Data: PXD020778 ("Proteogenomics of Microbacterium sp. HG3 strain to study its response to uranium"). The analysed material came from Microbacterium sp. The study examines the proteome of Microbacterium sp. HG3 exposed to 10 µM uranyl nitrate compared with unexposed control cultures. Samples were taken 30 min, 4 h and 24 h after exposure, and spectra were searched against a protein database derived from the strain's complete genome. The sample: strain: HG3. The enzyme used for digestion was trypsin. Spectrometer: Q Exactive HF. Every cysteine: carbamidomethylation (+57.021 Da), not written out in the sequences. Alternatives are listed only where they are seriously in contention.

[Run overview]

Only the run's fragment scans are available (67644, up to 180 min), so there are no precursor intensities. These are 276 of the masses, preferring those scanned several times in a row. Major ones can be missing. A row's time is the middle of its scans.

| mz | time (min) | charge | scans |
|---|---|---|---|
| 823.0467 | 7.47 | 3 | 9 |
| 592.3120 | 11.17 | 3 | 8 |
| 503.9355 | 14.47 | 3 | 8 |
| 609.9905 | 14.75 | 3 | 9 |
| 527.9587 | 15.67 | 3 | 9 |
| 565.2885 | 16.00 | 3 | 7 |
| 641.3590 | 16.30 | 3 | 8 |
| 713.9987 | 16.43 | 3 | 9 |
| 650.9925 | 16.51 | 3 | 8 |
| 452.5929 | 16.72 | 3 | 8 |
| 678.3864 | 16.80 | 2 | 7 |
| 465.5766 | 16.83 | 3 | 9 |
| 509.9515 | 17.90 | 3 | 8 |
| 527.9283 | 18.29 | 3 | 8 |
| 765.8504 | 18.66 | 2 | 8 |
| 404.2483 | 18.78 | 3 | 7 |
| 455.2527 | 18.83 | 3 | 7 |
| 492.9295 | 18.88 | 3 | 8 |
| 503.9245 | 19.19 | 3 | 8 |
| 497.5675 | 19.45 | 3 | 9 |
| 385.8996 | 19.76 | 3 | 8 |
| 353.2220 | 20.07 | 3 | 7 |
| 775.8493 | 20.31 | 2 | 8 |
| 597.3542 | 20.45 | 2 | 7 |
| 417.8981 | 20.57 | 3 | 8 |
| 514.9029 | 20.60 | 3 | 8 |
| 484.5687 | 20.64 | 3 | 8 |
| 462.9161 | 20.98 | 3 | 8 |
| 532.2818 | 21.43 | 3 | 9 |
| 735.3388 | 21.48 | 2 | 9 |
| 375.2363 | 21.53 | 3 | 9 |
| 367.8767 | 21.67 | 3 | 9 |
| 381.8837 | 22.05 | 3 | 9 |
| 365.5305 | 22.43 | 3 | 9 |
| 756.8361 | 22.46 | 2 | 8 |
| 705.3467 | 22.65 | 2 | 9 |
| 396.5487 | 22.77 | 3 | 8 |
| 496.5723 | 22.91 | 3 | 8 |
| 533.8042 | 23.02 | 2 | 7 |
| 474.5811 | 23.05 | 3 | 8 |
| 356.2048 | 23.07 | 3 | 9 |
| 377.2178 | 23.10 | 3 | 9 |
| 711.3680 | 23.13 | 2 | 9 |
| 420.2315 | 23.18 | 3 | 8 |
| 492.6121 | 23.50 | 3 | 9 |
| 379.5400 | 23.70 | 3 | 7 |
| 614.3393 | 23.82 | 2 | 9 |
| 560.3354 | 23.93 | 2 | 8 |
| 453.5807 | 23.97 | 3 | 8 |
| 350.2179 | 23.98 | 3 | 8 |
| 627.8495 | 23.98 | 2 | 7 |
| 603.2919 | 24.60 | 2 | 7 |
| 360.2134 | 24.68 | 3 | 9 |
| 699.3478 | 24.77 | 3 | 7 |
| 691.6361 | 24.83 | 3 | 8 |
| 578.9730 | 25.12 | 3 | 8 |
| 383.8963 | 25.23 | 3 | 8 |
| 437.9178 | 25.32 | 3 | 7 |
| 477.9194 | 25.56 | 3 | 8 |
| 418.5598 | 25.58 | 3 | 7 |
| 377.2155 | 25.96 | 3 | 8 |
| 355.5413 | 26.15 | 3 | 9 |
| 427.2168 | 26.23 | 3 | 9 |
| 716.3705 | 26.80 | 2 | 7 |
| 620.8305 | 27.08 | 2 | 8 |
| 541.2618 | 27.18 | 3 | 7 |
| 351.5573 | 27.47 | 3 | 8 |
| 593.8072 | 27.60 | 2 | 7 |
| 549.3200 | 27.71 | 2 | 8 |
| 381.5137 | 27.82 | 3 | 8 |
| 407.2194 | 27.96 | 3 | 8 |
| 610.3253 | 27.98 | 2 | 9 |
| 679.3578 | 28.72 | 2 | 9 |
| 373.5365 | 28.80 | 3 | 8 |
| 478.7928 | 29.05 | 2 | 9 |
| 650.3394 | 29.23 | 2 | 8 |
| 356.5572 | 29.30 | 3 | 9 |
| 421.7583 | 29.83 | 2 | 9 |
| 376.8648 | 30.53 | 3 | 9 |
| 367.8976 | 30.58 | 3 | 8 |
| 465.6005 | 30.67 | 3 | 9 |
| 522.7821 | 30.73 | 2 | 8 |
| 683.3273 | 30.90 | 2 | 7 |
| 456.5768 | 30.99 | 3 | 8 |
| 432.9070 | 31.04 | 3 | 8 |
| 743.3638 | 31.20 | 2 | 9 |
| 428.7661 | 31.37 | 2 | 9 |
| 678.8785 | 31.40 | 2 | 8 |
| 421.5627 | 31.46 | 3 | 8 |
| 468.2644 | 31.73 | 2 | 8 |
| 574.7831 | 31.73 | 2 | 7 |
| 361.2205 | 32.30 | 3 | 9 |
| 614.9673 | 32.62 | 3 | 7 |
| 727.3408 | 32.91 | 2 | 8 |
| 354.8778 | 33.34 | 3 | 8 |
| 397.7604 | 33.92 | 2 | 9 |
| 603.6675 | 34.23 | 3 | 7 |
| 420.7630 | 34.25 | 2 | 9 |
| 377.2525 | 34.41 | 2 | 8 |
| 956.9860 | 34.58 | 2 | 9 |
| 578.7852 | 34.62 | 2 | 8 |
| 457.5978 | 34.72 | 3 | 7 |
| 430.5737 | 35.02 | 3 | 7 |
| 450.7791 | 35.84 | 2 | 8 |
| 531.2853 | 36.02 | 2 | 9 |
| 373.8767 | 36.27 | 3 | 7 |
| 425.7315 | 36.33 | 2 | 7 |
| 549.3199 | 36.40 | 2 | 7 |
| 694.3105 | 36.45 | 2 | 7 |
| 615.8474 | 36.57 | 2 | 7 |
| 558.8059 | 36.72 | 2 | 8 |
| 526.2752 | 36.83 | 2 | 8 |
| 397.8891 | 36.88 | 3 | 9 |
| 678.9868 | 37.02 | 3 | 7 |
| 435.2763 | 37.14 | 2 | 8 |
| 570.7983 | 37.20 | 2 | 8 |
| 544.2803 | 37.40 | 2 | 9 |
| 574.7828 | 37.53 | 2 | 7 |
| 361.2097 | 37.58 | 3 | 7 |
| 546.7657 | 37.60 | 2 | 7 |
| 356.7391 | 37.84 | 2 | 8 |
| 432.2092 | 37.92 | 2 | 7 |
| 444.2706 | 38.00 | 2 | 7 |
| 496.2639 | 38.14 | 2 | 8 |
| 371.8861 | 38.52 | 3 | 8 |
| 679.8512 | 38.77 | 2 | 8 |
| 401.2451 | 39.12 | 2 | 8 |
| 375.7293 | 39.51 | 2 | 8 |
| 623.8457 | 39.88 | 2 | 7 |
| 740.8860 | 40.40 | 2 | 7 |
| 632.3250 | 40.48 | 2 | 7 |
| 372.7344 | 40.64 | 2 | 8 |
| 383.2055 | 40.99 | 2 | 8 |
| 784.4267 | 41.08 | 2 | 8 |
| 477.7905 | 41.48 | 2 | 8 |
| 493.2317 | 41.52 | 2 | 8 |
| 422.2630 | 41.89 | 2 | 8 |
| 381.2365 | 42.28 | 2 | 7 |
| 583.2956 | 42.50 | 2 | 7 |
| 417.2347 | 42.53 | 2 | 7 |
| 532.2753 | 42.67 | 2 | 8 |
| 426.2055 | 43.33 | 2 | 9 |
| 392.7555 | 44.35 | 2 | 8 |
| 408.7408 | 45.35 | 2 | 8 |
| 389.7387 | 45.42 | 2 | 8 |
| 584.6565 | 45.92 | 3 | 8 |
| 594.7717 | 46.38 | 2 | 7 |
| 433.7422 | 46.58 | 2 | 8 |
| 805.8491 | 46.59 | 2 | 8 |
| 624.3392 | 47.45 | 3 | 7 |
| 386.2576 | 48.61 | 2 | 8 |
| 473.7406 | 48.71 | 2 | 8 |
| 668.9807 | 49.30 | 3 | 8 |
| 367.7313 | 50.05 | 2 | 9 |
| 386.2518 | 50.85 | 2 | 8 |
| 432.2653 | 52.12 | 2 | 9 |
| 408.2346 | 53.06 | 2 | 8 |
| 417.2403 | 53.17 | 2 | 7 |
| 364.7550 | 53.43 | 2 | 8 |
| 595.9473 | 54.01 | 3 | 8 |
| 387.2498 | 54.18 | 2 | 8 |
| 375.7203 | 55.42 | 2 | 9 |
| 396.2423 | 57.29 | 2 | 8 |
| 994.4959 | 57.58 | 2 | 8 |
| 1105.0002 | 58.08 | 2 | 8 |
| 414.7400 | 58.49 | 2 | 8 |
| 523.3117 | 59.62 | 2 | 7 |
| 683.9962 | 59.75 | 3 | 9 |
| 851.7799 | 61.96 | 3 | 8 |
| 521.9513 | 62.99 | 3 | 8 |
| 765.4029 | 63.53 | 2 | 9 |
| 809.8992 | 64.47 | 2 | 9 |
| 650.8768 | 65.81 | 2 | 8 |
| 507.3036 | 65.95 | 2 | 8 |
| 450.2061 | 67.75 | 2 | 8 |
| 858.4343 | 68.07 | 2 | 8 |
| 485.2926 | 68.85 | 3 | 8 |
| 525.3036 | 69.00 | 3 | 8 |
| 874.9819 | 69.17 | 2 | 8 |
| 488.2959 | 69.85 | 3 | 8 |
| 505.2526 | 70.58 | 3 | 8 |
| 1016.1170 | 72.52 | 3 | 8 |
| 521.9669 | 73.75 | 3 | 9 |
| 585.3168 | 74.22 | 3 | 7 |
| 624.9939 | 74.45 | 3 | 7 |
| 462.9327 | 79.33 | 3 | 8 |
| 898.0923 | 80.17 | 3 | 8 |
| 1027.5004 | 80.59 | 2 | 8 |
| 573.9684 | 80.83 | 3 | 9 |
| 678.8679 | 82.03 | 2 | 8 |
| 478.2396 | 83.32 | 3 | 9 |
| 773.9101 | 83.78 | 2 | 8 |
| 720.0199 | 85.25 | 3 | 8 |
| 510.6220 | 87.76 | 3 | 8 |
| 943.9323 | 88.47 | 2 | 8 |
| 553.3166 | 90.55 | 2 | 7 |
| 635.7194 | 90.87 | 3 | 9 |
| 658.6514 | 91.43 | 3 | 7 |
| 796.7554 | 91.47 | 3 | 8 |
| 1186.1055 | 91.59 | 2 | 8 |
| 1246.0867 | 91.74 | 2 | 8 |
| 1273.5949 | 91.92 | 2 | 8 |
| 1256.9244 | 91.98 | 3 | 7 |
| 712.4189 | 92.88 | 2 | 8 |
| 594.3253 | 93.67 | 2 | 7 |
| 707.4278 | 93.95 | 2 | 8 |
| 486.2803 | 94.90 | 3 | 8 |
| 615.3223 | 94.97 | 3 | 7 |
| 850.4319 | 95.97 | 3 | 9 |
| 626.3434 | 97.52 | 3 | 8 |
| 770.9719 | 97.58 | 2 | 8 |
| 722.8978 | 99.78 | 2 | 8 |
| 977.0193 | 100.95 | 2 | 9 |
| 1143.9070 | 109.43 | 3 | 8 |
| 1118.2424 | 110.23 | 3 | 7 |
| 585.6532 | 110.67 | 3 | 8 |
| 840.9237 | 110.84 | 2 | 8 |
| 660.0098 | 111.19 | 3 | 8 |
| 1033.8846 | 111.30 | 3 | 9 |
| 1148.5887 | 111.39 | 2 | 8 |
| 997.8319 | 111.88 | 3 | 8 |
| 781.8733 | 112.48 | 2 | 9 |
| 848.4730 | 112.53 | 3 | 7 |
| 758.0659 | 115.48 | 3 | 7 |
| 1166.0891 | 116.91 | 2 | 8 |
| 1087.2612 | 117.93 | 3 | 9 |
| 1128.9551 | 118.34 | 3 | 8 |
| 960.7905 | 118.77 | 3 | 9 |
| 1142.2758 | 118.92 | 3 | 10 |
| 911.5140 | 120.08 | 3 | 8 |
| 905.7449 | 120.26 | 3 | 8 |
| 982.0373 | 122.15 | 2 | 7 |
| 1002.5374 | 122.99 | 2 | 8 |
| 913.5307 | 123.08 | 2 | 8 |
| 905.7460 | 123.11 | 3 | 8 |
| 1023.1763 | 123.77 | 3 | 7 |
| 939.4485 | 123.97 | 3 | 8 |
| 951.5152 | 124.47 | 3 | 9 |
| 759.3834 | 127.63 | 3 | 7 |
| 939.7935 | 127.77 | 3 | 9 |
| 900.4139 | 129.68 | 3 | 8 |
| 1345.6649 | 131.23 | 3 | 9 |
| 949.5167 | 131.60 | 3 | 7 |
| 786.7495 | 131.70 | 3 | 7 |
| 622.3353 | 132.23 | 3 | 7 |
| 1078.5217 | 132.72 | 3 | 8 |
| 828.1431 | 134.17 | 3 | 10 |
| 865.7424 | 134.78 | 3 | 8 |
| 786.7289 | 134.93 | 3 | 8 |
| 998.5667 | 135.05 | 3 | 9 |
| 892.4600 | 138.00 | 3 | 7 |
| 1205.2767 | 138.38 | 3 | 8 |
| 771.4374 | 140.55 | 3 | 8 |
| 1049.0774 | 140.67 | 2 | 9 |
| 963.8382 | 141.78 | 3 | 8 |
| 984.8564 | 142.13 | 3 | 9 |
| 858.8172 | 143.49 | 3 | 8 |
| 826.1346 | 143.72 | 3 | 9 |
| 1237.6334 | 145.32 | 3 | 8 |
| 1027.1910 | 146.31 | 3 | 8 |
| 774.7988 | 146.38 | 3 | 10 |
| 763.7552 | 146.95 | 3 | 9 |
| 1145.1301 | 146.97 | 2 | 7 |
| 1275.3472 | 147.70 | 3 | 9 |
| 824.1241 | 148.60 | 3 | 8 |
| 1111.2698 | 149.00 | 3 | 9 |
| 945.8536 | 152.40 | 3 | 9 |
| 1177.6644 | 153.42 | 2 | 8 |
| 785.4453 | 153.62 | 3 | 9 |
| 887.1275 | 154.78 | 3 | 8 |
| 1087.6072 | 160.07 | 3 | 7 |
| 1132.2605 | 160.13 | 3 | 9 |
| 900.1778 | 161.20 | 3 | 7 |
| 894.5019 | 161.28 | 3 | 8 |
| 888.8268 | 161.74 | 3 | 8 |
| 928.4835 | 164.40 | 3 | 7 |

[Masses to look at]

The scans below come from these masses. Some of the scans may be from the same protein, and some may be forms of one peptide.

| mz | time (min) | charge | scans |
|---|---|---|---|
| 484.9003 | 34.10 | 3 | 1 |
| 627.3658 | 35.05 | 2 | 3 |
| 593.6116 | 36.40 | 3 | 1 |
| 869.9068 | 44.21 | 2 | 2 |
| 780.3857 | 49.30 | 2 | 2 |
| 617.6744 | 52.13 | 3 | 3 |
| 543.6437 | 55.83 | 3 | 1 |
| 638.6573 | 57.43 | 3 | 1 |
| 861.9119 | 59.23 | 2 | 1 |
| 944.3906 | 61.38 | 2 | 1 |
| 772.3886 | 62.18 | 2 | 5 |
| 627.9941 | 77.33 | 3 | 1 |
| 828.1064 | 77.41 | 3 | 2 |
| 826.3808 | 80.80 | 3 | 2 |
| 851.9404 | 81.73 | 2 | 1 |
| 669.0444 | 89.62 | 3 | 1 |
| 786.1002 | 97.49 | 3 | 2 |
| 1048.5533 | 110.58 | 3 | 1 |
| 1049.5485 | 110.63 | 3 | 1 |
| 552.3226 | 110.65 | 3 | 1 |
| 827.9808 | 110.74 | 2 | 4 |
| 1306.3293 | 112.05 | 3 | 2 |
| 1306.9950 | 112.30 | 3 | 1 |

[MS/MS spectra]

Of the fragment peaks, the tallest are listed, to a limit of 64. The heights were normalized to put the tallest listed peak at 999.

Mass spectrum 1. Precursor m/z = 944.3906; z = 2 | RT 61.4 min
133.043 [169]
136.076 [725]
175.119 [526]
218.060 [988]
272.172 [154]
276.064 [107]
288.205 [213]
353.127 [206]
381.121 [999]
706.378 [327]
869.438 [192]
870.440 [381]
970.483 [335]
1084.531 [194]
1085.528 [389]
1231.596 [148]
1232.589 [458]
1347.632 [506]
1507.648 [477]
Fragment ions: a1+ at 133.043; imm. Y at 136.076; y1+ at 175.119; b2+ at 218.060; int. CD at 276.064; y2+ at 288.205; a3+ at 353.127; b3+ at 381.121; y6+ at 706.378; y7+ at 869.438; y7+ isotope at 870.440; y8+ at 970.483; y9+ at 1084.531; y9+ isotope at 1085.528; y10+ at 1231.596; y10+ isotope at 1232.589
ID: CGYCDFNTYTSTELR with an M+1 precursor [highly likely]

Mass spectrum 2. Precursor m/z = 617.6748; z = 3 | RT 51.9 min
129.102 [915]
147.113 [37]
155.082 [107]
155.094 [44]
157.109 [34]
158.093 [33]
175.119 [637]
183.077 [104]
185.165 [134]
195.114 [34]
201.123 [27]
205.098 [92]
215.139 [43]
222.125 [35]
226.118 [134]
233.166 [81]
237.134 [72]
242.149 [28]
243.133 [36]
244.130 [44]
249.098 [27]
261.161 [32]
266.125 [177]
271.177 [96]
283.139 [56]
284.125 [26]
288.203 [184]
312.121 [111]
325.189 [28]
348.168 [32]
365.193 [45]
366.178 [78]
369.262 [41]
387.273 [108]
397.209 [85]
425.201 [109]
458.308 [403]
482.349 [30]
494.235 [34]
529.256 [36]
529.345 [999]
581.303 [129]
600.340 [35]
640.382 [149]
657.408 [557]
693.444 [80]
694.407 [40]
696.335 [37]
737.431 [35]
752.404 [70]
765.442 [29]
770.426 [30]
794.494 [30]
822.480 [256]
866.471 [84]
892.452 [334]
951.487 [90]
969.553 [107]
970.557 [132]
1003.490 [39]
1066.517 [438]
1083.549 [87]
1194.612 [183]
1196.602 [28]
Fragment ions: a2+ at 155.082; y1-H2O+ at 157.109; y1-NH3+ at 158.093; y1+ at 175.119; b2+ at 183.077; int. EI-CO at 215.139; int. AAV at 242.149; int. EI at 243.133; int. DK at 244.130; y2-NH3+ at 271.177; a3+ at 284.125; y2+ at 288.203; b3+ at 312.121; y3-H2O+ at 369.262; y3+ at 387.273; a4+ at 397.209; b4+ at 425.201; y4+ at 458.308; y5+ at 529.345; y6-NH3+ at 640.382; y6+ at 657.408; b9+ at 951.487; b10+ at 1066.517; b11+ at 1194.612
ID: (pyro)-QAEILRAEGDKQAAVLR [almost certain]

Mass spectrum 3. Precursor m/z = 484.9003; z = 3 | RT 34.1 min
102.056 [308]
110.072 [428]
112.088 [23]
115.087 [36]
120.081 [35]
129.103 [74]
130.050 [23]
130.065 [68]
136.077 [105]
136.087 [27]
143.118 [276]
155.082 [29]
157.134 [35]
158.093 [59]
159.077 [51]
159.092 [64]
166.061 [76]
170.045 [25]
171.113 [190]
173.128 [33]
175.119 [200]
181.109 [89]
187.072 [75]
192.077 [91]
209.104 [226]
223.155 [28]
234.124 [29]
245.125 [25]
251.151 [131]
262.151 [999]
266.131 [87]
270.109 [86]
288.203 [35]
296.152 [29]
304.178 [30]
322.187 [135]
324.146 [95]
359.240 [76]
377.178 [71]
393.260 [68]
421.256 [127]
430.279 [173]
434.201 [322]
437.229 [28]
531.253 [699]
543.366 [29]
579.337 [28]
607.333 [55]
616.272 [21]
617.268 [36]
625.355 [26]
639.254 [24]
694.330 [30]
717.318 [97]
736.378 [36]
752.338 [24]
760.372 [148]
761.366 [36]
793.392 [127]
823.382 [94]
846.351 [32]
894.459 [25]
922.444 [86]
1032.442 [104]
Fragment ions: imm. E at 102.056; imm. H at 110.072; imm. R-NH3 at 112.088; a2+ at 143.118; int. PG at 155.082; y1-NH3+ at 158.093; int. EG-CO at 159.077; imm. W at 159.092; b2+ at 171.113; y1+ at 175.119; int. EG at 187.072; int. LH-CO at 223.155; y2-NH3+ at 245.125; int. LH at 251.151; y2+ at 262.151; y5++ at 266.131; int. PGD at 270.109; int. HW-CO at 296.152; int. ALH at 322.187; int. HW at 324.146; y3+ at 377.178; a4+ at 393.260; b4+ at 421.256; y4+ at 434.201; int. LHW at 437.229; y5+ at 531.253; a5+ at 579.337; b5+ at 607.333; y7+ at 717.318; b6+ at 736.378; b7+ at 793.392; b8+ at 922.444; y9+ at 1032.442
ID: VALHWEGEPGDSR [almost certain]

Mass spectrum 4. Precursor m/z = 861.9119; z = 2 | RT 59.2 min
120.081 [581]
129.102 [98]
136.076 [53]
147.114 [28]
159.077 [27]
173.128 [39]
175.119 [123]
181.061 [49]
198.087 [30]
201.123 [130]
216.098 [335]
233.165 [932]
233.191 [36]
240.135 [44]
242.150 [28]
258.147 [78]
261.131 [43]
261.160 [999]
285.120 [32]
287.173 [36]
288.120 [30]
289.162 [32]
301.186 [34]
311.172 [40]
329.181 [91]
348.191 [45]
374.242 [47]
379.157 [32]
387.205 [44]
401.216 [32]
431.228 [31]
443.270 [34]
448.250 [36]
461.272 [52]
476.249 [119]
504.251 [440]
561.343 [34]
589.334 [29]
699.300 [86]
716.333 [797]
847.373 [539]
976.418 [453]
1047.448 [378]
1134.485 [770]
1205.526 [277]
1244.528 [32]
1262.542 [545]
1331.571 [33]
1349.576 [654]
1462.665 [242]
Fragment ions: imm. F at 120.081; int. AS at 159.077; int. LS-CO at 173.128; y1+ at 175.119; int. SQ-H2O at 198.087; int. LS at 201.123; int. SQ at 216.098; a2+ at 233.165; int. LSG-H2O at 240.135; int. LSG at 258.147; b2+ at 261.160; int. SAE at 288.120; y2+ at 289.162; int. LSGA at 329.181; int. FLS at 348.191; b3+ at 374.242; b4-H2O+ at 443.270; b4+ at 461.272; y4+ at 504.251; a6+ at 561.343; b6+ at 589.334; y6-NH3+ at 699.300; y6+ at 716.333; y7+ at 847.373; y8+ at 976.418; y9+ at 1047.448; y10+ at 1134.485; y11+ at 1205.526; y12-H2O+ at 1244.528; y12+ at 1262.542; y13-H2O+ at 1331.571; y13+ at 1349.576; y14+ at 1462.665
ID: LFLSGASAEMPDSQNR [almost certain]

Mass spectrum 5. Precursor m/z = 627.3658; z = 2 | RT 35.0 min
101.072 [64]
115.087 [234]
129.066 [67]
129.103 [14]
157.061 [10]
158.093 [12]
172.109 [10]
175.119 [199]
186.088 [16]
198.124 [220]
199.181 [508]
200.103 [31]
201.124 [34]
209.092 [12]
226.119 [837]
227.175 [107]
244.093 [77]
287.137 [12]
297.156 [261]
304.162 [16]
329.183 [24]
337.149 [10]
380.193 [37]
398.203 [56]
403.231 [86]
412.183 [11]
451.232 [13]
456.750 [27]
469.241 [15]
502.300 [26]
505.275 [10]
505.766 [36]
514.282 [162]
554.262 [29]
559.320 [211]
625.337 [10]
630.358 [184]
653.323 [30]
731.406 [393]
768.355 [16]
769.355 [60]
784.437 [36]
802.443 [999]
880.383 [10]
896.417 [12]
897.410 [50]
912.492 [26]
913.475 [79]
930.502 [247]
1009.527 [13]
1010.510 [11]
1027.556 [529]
Fragment ions: imm. Q at 101.072; y1-NH3+ at 158.093; int. QA-CO at 172.109; y1+ at 175.119; int. PQ-CO at 198.124; a2+ at 199.181; int. QA at 200.103; int. PQ at 226.119; b2+ at 227.175; y2-NH3+ at 287.137; int. PQA at 297.156; y2+ at 304.162; int. TAGV at 329.183; int. PQAT at 398.203; y3+ at 403.231; y9-H2O++ at 456.750; int. PQATA at 469.241; y4+ at 502.300; y10-H2O++ at 505.275; y10-NH3++ at 505.766; y10++ at 514.282; y5+ at 559.320; y6+ at 630.358; y7+ at 731.406; y8-H2O+ at 784.437; y8+ at 802.443; y9-H2O+ at 912.492; y9-NH3+ at 913.475; y9+ at 930.502; y10+ at 1027.556
ID: IIPQATAGVVER [almost certain]
Looks chimeric with: GADLQDVTYDR, charge 2, m/z 626.79; its peaks: b2+ at 129.066; b3+ at 244.093; y4+ at 554.262; y5+ at 653.323; y6+ at 768.355; y7+ at 896.417

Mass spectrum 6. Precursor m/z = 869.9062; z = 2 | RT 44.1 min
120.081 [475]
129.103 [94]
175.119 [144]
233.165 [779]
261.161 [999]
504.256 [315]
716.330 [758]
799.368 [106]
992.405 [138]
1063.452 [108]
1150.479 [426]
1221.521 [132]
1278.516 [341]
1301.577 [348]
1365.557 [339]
Against scan 4, this peptide measures about 15.99 Da heavier. The peaks in common include that scan's b2+, y1+, y4+ and y6+. Moved by the same mass: scan 4's y8+ to 992.405, y9+ to 1063.452, y10+ to 1150.479, y11+ to 1221.521, y12+ to 1278.516.
Fragment ions: imm. F at 120.081; y1+ at 175.119; a2+ at 233.165; b2+ at 261.161; y4+ at 504.256; y6+ at 716.330; y7-CH4SO+ at 799.368; y8+ at 992.405; y9+ at 1063.452; y10+ at 1150.479; y11+ at 1221.521; y12+ at 1278.516; y13-CH4SO+ at 1301.577; y13+ at 1365.557
ID: LFLSGASAEM(ox)PDSQNR [almost certain]

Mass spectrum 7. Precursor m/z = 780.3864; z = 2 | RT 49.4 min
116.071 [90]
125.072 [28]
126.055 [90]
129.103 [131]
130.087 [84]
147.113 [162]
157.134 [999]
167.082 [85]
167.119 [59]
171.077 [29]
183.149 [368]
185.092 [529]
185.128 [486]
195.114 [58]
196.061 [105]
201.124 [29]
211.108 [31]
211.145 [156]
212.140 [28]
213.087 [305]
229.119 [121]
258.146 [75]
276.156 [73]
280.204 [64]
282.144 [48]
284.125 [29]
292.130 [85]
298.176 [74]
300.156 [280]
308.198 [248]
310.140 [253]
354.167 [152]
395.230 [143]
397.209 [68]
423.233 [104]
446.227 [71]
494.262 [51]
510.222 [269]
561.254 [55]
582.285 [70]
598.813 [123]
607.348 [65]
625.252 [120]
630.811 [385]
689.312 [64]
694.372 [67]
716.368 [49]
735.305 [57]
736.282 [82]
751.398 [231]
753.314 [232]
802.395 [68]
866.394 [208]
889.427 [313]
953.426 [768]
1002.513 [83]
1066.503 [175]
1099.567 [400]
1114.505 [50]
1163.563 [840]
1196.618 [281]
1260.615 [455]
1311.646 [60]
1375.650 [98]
Fragment ions: y1-H2O+ at 129.103; y1-NH3+ at 130.087; y1+ at 147.113; a2+ at 157.134; b2-H2O+ at 167.119; int. PI-CO at 183.149; int. DP-CO at 185.092; b2+ at 185.128; int. PP at 195.114; int. IS at 201.124; int. PI at 211.145; int. DP at 213.087; int. ID at 229.119; y2-H2O+ at 258.146; y2+ at 276.156; b3-H2O+ at 282.144; int. PIS at 298.176; b3+ at 300.156; int. PPI at 308.198; int. DPP at 310.140; int. PPIS at 395.230; b4+ at 397.209; y4-CH4SO+ at 446.227; b5+ at 494.262; y4+ at 510.222; y5-CH4SO+ at 561.254; y10++ at 582.285; y11-CH4SO++ at 598.813; b6+ at 607.348; y5+ at 625.252; y11++ at 630.811; y6-CH4SO+ at 689.312; b7+ at 694.372; y6-H2O+ at 735.305; y6-NH3+ at 736.282; y6+ at 753.314; y7-CH4SO+ at 802.395; y7+ at 866.394; y8-CH4SO+ at 889.427; y8+ at 953.426; y9-CH4SO+ at 1002.513; y9+ at 1066.503; y10-CH4SO+ at 1099.567; y10+ at 1163.563; y11-CH4SO+ at 1196.618; y11+ at 1260.615; y12-CH4SO+ at 1311.646; y12+ at 1375.650
ID: AIDPPISIQDSM(ox)EK [almost certain]

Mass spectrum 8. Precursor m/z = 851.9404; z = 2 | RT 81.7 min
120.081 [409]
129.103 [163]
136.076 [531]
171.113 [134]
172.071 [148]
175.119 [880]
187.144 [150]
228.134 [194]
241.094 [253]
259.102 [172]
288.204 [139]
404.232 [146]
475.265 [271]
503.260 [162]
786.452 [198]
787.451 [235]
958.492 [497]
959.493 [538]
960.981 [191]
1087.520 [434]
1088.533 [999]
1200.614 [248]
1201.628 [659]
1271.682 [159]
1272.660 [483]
Fragment ions: imm. F at 120.081; y1+ at 175.119; int. GGL at 228.134; y2+ at 288.204; a6+ at 475.265; b6+ at 503.260; y7+ at 786.452; y9+ at 958.492; y9+ isotope at 959.493; y10+ at 1087.520; y11+ at 1200.614; y12+ at 1271.682
ID: GFGGLAIEGDGAQIELR [highly likely]

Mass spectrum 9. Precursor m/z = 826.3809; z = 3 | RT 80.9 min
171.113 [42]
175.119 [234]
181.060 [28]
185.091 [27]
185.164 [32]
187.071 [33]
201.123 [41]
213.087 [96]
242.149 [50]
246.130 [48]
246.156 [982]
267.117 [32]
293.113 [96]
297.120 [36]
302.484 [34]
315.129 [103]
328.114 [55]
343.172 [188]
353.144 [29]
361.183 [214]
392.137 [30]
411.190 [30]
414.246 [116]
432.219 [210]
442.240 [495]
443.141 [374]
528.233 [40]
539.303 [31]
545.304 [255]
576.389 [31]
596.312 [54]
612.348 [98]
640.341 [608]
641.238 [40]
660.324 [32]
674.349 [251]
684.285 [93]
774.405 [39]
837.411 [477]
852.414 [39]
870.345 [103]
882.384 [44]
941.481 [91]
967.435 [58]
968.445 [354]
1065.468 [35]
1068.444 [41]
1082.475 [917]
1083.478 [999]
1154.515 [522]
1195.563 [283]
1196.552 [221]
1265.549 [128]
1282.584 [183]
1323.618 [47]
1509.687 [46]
Fragment ions: y1+ at 175.119; int. PD-CO at 185.091; int. GE at 187.071; int. PD at 213.087; int. LQ at 242.149; y2+ at 246.156; int. YE at 293.113; int. QAD at 315.129; int. PDD at 328.114; b3+ at 343.172; y3+ at 361.183; int. PTPD at 411.190; a4+ at 414.246; y4+ at 432.219; b4+ at 442.240; int. PDDD at 443.141; y5+ at 545.304; a6+ at 612.348; b6+ at 640.341; int. PTPDDD at 641.238; y6+ at 674.349; int. PDDDLQ at 684.285; y7+ at 837.411; b8+ at 852.414; y8+ at 968.445; b10+ at 1082.475; y9+ at 1083.478; y10+ at 1154.515; b11+ at 1195.563; y11-NH3+ at 1265.549; y11+ at 1282.584; b12+ at 1323.618; b14+ at 1509.687
ID: RGEVPTPDDDLQADMYELADAR [almost certain]

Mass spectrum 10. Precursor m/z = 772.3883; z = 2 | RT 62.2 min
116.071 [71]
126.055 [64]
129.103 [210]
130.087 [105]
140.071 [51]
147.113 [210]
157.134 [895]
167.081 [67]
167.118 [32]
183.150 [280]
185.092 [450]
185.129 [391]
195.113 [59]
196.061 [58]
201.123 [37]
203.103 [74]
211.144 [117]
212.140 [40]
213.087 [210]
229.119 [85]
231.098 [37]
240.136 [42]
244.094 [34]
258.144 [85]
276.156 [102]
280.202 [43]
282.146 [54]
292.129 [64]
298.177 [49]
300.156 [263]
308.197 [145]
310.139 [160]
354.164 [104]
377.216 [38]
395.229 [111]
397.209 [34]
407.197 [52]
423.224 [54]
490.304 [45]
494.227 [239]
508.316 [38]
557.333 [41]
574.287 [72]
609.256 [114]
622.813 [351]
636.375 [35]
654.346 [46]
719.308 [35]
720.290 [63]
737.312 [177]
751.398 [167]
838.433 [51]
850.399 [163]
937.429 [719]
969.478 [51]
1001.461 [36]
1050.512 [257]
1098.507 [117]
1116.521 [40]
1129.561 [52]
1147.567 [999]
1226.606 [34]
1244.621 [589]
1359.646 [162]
Against scan 7, this peptide measures about 16.00 Da lighter. The peaks in common include that scan's b2+, b3+, b4+, y1+ and y2+. Shifted by that mass: scan 7's y4+ to 494.227, y5+ to 609.256, y6+ to 737.312, y7+ to 850.399, y8+ to 937.429.
Fragment ions: y1-H2O+ at 129.103; y1-NH3+ at 130.087; y1+ at 147.113; a2+ at 157.134; b2-H2O+ at 167.118; int. PI-CO at 183.150; int. DP-CO at 185.092; b2+ at 185.129; int. PP at 195.113; int. IS at 201.123; int. PI at 211.144; int. DP at 213.087; int. ID at 229.119; int. QD at 244.094; y2-H2O+ at 258.144; y2+ at 276.156; b3-H2O+ at 282.146; int. PIS at 298.177; b3+ at 300.156; int. PPI at 308.197; int. DPP at 310.139; int. PPIS at 395.229; b4+ at 397.209; y3+ at 407.197; int. IDPP at 423.224; y4+ at 494.227; int. PPISI at 508.316; y10++ at 574.287; y5+ at 609.256; y11++ at 622.813; int. PPISIQ at 636.375; int. PISIQD at 654.346; y6-H2O+ at 719.308; y6-NH3+ at 720.290; y6+ at 737.312; y7+ at 850.399; y8+ at 937.429; y9+ at 1050.512; y10-H2O+ at 1129.561; y10+ at 1147.567; y11-H2O+ at 1226.606; y11+ at 1244.621; y12+ at 1359.646
ID: AIDPPISIQDSMEK [almost certain]

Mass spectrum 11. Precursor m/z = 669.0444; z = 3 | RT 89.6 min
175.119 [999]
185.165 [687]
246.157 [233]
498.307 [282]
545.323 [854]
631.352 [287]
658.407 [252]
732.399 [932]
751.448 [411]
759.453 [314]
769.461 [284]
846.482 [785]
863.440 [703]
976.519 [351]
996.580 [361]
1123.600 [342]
Fragment ions: y1+ at 175.119; y2+ at 246.157; b4+ at 498.307; y4+ at 545.323; y5+ at 658.407; b7-H2O+ at 751.448; y6+ at 759.453; b7+ at 769.461; y7+ at 846.482; b10+ at 996.580; y10+ at 1123.600
ID: RVLEIGTLGGYSTIWLAR [highly likely]

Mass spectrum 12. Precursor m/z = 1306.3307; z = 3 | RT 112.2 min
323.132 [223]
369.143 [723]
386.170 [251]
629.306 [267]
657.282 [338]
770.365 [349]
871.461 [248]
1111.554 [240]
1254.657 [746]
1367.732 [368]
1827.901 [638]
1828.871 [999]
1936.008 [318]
Fragment ions: b4-NH3+ at 369.143; b4+ at 386.170; b7+ at 657.282; b8+ at 770.365; b11+ at 1111.554; y10+ at 1254.657; y11+ at 1367.732; b33-H2O++ at 1827.901; y16+ at 1936.008
ID: AQGEAEAIQNVFSAIHQGEPDDKLLAYQYLQMLPK with an M+1 precursor [about even]

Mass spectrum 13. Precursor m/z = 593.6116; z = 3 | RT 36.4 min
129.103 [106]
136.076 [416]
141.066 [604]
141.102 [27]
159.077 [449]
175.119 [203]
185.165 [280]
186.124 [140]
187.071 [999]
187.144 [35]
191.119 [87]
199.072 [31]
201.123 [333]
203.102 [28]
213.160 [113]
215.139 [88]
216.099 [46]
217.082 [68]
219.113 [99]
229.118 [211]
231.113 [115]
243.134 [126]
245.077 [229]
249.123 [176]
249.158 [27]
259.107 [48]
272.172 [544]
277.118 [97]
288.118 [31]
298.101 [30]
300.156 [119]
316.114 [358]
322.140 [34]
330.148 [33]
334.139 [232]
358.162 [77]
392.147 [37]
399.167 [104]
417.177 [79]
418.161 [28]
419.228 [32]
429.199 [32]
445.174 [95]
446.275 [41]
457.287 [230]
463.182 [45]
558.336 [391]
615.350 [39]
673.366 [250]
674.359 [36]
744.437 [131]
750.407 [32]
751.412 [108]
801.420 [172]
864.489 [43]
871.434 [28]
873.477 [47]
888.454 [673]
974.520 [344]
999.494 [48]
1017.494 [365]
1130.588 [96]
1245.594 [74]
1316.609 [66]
Fragment ions: a2+ at 159.077; y1+ at 175.119; int. GK at 186.124; b2+ at 187.071; int. FA-CO at 191.119; int. ES-H2O at 199.072; int. DL-CO at 201.123; int. LE-CO at 215.139; int. SQ at 216.099; int. ES at 217.082; int. FA at 219.113; int. DL at 229.118; int. LE at 243.134; int. DE at 245.077; int. EF-CO at 249.123; int. EF-H2O at 259.107; y2+ at 272.172; int. EF at 277.118; a3+ at 288.118; b3-H2O+ at 298.101; int. ADL at 300.156; b3+ at 316.114; int. FAD at 334.139; int. DLE at 358.162; int. DEF at 392.147; int. ADLE at 429.199; b4-H2O+ at 445.174; y4+ at 457.287; b4+ at 463.182; y5+ at 558.336; y6+ at 673.366; y7+ at 801.420; y8-NH3+ at 871.434; y8+ at 888.454; y9-H2O+ at 999.494; y9+ at 1017.494; y10+ at 1130.588; y11+ at 1245.594
ID: ADEFADLESQDTGKPR [almost certain]

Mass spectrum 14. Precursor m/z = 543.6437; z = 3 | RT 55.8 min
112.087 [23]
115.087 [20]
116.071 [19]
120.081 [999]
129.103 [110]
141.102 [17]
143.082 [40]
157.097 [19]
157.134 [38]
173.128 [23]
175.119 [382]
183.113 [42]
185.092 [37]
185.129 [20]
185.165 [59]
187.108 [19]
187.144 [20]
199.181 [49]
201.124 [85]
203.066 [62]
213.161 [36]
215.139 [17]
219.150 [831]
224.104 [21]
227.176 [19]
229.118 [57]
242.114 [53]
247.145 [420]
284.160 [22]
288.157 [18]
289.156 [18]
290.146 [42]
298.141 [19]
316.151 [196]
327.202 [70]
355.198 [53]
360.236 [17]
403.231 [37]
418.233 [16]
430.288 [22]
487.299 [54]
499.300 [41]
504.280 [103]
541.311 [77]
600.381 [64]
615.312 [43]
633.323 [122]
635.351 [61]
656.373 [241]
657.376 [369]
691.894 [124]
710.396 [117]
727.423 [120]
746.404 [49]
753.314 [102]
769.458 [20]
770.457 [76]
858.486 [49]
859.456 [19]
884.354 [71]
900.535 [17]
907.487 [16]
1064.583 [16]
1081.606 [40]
Fragment ions: imm. R-NH3 at 112.087; imm. F at 120.081; int. PS-CO at 157.097; int. IS-CO at 173.128; y1+ at 175.119; int. IS-H2O at 183.113; int. PS at 185.092; int. VI-CO at 185.165; int. IS at 201.124; int. VI at 213.161; a2+ at 219.150; int. PSG-H2O at 224.104; int. EV at 229.118; int. PSG at 242.114; b2+ at 247.145; int. PAE at 298.141; int. PSGL at 355.198; y3+ at 430.288; y10++ at 541.311; y12++ at 635.351; y13++ at 691.894; y6-NH3+ at 710.396; y6+ at 727.423; y10-NH3+ at 1064.583; y10+ at 1081.606
ID: FVISTPSGLPAEVRR [highly likely]

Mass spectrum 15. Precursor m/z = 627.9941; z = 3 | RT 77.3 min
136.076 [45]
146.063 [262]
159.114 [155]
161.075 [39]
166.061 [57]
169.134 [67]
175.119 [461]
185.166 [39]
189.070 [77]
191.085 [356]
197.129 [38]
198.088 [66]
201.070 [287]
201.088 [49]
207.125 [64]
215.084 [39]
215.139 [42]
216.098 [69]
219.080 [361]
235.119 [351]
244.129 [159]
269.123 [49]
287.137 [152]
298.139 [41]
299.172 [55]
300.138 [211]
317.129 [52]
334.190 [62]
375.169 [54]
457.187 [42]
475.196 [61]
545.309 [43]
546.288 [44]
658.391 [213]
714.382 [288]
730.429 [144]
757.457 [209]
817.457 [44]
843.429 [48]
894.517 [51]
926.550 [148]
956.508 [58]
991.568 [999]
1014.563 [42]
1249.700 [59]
Fragment ions: int. GM-CO at 161.075; int. VP-CO at 169.134; y1+ at 175.119; int. GM at 189.070; a2+ at 191.085; int. VP at 197.129; int. QS-H2O at 198.088; b2-H2O+ at 201.070; int. PH-CO at 207.125; int. QS at 216.098; b2+ at 219.080; int. PH at 235.119; int. SVG at 244.129; int. QSA-H2O at 269.123; int. QSA at 287.137; b3-H2O+ at 300.138; int. GMQ at 317.129; int. VPH at 334.190; b4+ at 375.169; y5+ at 545.309; y6+ at 658.391; y7+ at 757.457; y8+ at 894.517; y9+ at 991.568
ID: MSVGMQSAVPHVLAALDR [highly likely]

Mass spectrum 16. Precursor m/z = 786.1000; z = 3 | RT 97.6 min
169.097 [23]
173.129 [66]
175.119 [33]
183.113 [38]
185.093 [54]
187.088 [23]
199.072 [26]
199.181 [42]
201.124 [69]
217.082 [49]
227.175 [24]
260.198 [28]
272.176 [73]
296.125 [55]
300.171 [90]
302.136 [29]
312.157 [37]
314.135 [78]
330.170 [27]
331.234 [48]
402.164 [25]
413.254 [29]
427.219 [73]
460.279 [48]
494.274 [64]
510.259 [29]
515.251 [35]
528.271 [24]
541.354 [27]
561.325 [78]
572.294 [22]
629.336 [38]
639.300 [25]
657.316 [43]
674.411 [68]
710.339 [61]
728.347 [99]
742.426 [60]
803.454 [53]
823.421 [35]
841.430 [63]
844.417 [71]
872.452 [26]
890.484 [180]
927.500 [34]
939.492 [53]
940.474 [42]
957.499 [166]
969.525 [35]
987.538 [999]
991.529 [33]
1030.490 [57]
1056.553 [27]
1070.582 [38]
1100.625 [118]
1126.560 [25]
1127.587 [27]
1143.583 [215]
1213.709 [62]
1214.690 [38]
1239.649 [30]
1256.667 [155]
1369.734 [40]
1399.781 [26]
Fragment ions: a2+ at 173.129; b2-H2O+ at 183.113; int. PS at 185.093; int. SE-H2O at 199.072; int. II-CO at 199.181; b2+ at 201.124; int. SE at 217.082; int. II at 227.175; y2+ at 260.198; int. LW-CO at 272.176; int. PSE-H2O at 296.125; int. LW at 300.171; int. TEA at 302.136; b3-H2O+ at 312.157; int. PSE at 314.135; b3+ at 330.170; y3+ at 331.234; int. SEGQ at 402.164; int. LWI at 413.254; int. IPSE at 427.219; y4+ at 460.279; y9++ at 494.274; b5+ at 515.251; int. PSELT at 528.271; int. KLWI at 541.354; y5+ at 561.325; b10++ at 572.294; y6+ at 674.411; y7+ at 803.454; b8+ at 844.417; y8+ at 890.484; b9-H2O+ at 939.492; b9-NH3+ at 940.474; b9+ at 957.499; y9-H2O+ at 969.525; y9+ at 987.538; y10+ at 1100.625; b10-NH3+ at 1126.560; b10+ at 1143.583; y11+ at 1213.709; b11-NH3+ at 1239.649; b11+ at 1256.667; y12+ at 1399.781
ID: ISEGQSNKLWIIPSELTEALK [almost certain]

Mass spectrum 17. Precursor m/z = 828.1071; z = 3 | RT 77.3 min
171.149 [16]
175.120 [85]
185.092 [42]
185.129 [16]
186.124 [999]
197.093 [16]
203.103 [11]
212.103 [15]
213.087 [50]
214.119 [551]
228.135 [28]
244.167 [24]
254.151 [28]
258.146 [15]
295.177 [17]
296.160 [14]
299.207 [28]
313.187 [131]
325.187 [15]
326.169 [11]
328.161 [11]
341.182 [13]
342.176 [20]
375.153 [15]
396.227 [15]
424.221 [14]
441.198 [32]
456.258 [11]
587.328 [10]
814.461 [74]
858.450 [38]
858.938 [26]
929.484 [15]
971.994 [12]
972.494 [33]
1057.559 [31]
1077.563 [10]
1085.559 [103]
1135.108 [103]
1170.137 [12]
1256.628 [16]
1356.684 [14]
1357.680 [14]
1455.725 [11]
Fragment ions: y1+ at 175.120; int. AL at 185.129; a2+ at 186.124; b2-NH3+ at 197.093; b2+ at 214.119; int. LN at 228.135; b3-H2O+ at 295.177; b3-NH3+ at 296.160; b3+ at 313.187; int. NIN at 342.176; y4-NH3+ at 456.258; y5+ at 587.328; y7+ at 814.461; y15++ at 858.450; y8+ at 929.484; y17++ at 971.994; y20++ at 1085.559; y21++ at 1135.108; y11-NH3+ at 1256.628
ID: NVVGGLNLEEALTSRDNINGQLR [highly likely]

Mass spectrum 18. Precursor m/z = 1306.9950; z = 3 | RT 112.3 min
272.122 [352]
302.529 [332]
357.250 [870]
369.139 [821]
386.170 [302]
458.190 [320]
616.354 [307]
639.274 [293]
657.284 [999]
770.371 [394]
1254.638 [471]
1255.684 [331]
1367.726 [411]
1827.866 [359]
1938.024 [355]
Fragment ions: int. AEA at 272.122; y3+ at 357.250; b4-NH3+ at 369.139; b4+ at 386.170; y5+ at 616.354; b7-H2O+ at 639.274; b7+ at 657.284; b8+ at 770.371; y10+ at 1254.638; y11+ at 1367.726; b33-H2O++ at 1827.866
ID: AQGEAEAIQNVFSAIHQGEPDDKLLAYQYLQMLPK with an M+3 precursor [about even]

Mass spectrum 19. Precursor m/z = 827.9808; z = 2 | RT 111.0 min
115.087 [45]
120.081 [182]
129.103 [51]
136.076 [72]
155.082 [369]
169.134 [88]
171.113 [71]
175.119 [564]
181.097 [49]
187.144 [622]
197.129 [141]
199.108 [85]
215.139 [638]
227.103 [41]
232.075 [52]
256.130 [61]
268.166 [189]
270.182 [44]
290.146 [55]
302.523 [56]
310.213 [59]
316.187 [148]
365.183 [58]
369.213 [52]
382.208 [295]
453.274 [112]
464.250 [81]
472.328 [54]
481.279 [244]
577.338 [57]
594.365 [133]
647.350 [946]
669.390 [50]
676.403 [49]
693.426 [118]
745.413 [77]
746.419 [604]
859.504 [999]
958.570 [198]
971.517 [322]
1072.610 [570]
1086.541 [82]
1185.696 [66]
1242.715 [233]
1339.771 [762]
Fragment ions: imm. F at 120.081; int. PG at 155.082; int. GL at 171.113; y1+ at 175.119; int. TP-H2O at 181.097; a2+ at 187.144; b2-H2O+ at 197.129; int. TP at 199.108; b2+ at 215.139; int. TPG at 256.130; int. PGL at 268.166; y2+ at 290.146; int. LVP at 310.213; b3+ at 316.187; int. LTPG at 369.213; int. PGLN at 382.208; int. PGLNV at 481.279; int. PGLNVL at 594.365; y5+ at 647.350; y6+ at 746.419; y7+ at 859.504; y8+ at 958.570; y9+ at 1072.610; y10+ at 1185.696; y11+ at 1242.715; y12+ at 1339.771
ID: TLTPGLNVLVPFIDR [almost certain]

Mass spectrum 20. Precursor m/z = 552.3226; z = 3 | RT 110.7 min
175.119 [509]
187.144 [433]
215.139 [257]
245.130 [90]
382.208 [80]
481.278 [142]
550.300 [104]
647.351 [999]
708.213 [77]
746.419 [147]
Same neutral mass as scan 19, in a different charge state and at about the same time. Recurring here: scan 19's b2+, y1+, y5+ and y6+.
Fragment ions: y1+ at 175.119; a2+ at 187.144; b2+ at 215.139; int. PF at 245.130; int. PGLN at 382.208; int. PGLNV at 481.278; y4+ at 550.300; y5+ at 647.351; y6+ at 746.419
ID: TLTPGLNVLVPFIDR [highly likely]

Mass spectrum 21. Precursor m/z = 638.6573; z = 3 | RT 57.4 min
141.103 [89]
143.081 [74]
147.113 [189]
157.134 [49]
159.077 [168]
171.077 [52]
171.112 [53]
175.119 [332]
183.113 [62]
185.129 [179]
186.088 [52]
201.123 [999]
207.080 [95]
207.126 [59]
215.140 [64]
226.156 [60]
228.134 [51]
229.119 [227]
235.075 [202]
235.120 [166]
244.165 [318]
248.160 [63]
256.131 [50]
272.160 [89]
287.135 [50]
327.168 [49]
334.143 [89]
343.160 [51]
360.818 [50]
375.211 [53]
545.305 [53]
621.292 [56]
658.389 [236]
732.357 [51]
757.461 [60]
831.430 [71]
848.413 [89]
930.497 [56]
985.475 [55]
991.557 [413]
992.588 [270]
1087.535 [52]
Against scan 15, the neutral mass is about 31.99 Da heavier. Recurring here: scan 15's y1+, y5+, y6+ and y7+.
Fragment ions: b2-CH4SO+ at 171.077; y1+ at 175.119; a2+ at 207.080; b2+ at 235.075; int. QSA at 287.135; b4-CH4SO+ at 327.168; b3+ at 334.143; y5+ at 545.305; y6+ at 658.389; y7+ at 757.461
ID: M(ox)SVGM(ox)QSAVPHVLAALDR [highly likely]

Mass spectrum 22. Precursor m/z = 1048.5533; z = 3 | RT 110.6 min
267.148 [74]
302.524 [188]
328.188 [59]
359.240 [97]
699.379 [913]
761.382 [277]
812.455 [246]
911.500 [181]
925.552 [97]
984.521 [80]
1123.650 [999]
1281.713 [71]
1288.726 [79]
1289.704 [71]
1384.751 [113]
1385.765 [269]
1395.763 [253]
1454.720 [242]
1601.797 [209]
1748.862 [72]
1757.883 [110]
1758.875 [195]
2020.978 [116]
Fragment ions: b3+ at 328.188; y3+ at 359.240; y7+ at 699.379; y8+ at 812.455; b9+ at 911.500; y9+ at 925.552; y11+ at 1123.650; y13+ at 1281.713; y15+ at 1395.763; b14+ at 1454.720; b15+ at 1601.797; b16+ at 1748.862; b20+ at 2020.978
ID: VLDDAGALRPMDTVFFGGGTPTLLPAGDLAR [highly likely]

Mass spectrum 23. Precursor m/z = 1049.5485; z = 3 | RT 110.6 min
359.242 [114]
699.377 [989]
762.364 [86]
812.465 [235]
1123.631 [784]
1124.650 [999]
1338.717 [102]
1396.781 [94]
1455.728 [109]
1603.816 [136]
Fragment ions: y3+ at 359.242; y7+ at 699.377; y8+ at 812.465; y11+ at 1123.631; y14+ at 1338.717
ID: VLDDAGALRPMDTVFFGGGTPTLLPAGDLAR with an M+3 precursor [about even]

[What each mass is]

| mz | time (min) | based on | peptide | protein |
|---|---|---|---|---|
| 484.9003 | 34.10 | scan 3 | VALHWEGEPGDSR | - |
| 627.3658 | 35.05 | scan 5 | IIPQATAGVVER | SPFH/Band 7/PHB domain protein (A0ACD4BBE4) |
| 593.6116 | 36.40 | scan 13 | ADEFADLESQDTGKPR | - |
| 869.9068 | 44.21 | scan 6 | LFLSGASAEM(ox)PDSQNR | mraZ |
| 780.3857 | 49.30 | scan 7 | AIDPPISIQDSM(ox)EK | SPFH/Band 7/PHB domain protein (A0ACD4BBE4) |
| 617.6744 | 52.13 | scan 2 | (pyro)-QAEILRAEGDKQAAVLR | SPFH/Band 7/PHB domain protein (A0ACD4BBE4) |
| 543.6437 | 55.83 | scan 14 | FVISTPSGLPAEVRR | - |
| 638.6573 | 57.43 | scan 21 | M(ox)SVGM(ox)QSAVPHVLAALDR | Heme chaperone HemW (A0A4Y4B2M6) |
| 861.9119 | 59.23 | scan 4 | LFLSGASAEMPDSQNR | mraZ |
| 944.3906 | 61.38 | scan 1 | CGYCDFNTYTSTELR with an M+1 precursor | Heme chaperone HemW (A0A4Y4B2M6) |
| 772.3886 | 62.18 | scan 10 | AIDPPISIQDSMEK | SPFH/Band 7/PHB domain protein (A0ACD4BBE4) |
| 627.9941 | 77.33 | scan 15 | MSVGMQSAVPHVLAALDR | Heme chaperone HemW (A0A4Y4B2M6) |
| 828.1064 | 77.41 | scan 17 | NVVGGLNLEEALTSRDNINGQLR | SPFH/Band 7/PHB domain protein (A0ACD4BBE4) |
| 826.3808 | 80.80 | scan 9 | RGEVPTPDDDLQADMYELADAR | Heme chaperone HemW (A0A4Y4B2M6) |
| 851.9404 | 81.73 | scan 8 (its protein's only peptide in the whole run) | GFGGLAIEGDGAQIELR | DUF3000 domain-containing protein (A0AAD3ZZX2) (rests on one peptide) |
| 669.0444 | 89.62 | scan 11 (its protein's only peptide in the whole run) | RVLEIGTLGGYSTIWLAR | Methyltransferase (A0A2T7W7R6) (rests on one peptide) |
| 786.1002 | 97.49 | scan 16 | ISEGQSNKLWIIPSELTEALK | SPFH/Band 7/PHB domain protein (A0ACD4BBE4) |
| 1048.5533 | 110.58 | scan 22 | VLDDAGALRPMDTVFFGGGTPTLLPAGDLAR | Heme chaperone HemW (A0A4Y4B2M6) |
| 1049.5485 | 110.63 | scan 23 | VLDDAGALRPMDTVFFGGGTPTLLPAGDLAR with an M+3 precursor (uncertain) | Heme chaperone HemW (A0A4Y4B2M6), if the peptide is right |
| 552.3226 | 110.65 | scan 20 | TLTPGLNVLVPFIDR | SPFH/Band 7/PHB domain protein (A0ACD4BBE4) |
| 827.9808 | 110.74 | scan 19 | TLTPGLNVLVPFIDR | SPFH/Band 7/PHB domain protein (A0ACD4BBE4) |
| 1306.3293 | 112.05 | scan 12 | AQGEAEAIQNVFSAIHQGEPDDKLLAYQYLQMLPK with an M+1 precursor (uncertain) | SPFH/Band 7/PHB domain protein (A0ACD4BBE4), if the peptide is right |
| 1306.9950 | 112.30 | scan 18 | AQGEAEAIQNVFSAIHQGEPDDKLLAYQYLQMLPK with an M+3 precursor (uncertain) | SPFH/Band 7/PHB domain protein (A0ACD4BBE4), if the peptide is right |

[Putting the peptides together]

- Scans 1, 9, 15, 21 and 22: 4 peptides of Heme chaperone HemW (MLI01_09260, A0A4Y4B2M6, Microbacterium maritypicum). These scans cover residues 16-30, 51-81, 123-140 and 211-232 of its 379 residues. Scan 23 may belong here too.
- Scans 2, 5, 7, 10, 16, 17, 19 and 20: 6 peptides of SPFH/Band 7/PHB domain protein (NMQ05_09130, A0ACD4BBE4, Microbacterium maritypicum). These scans cover residues 33-44, 51-65, 129-151, 172-185, 216-232 and 268-288 of its 309 residues. Scans 12 and 18 may belong here too.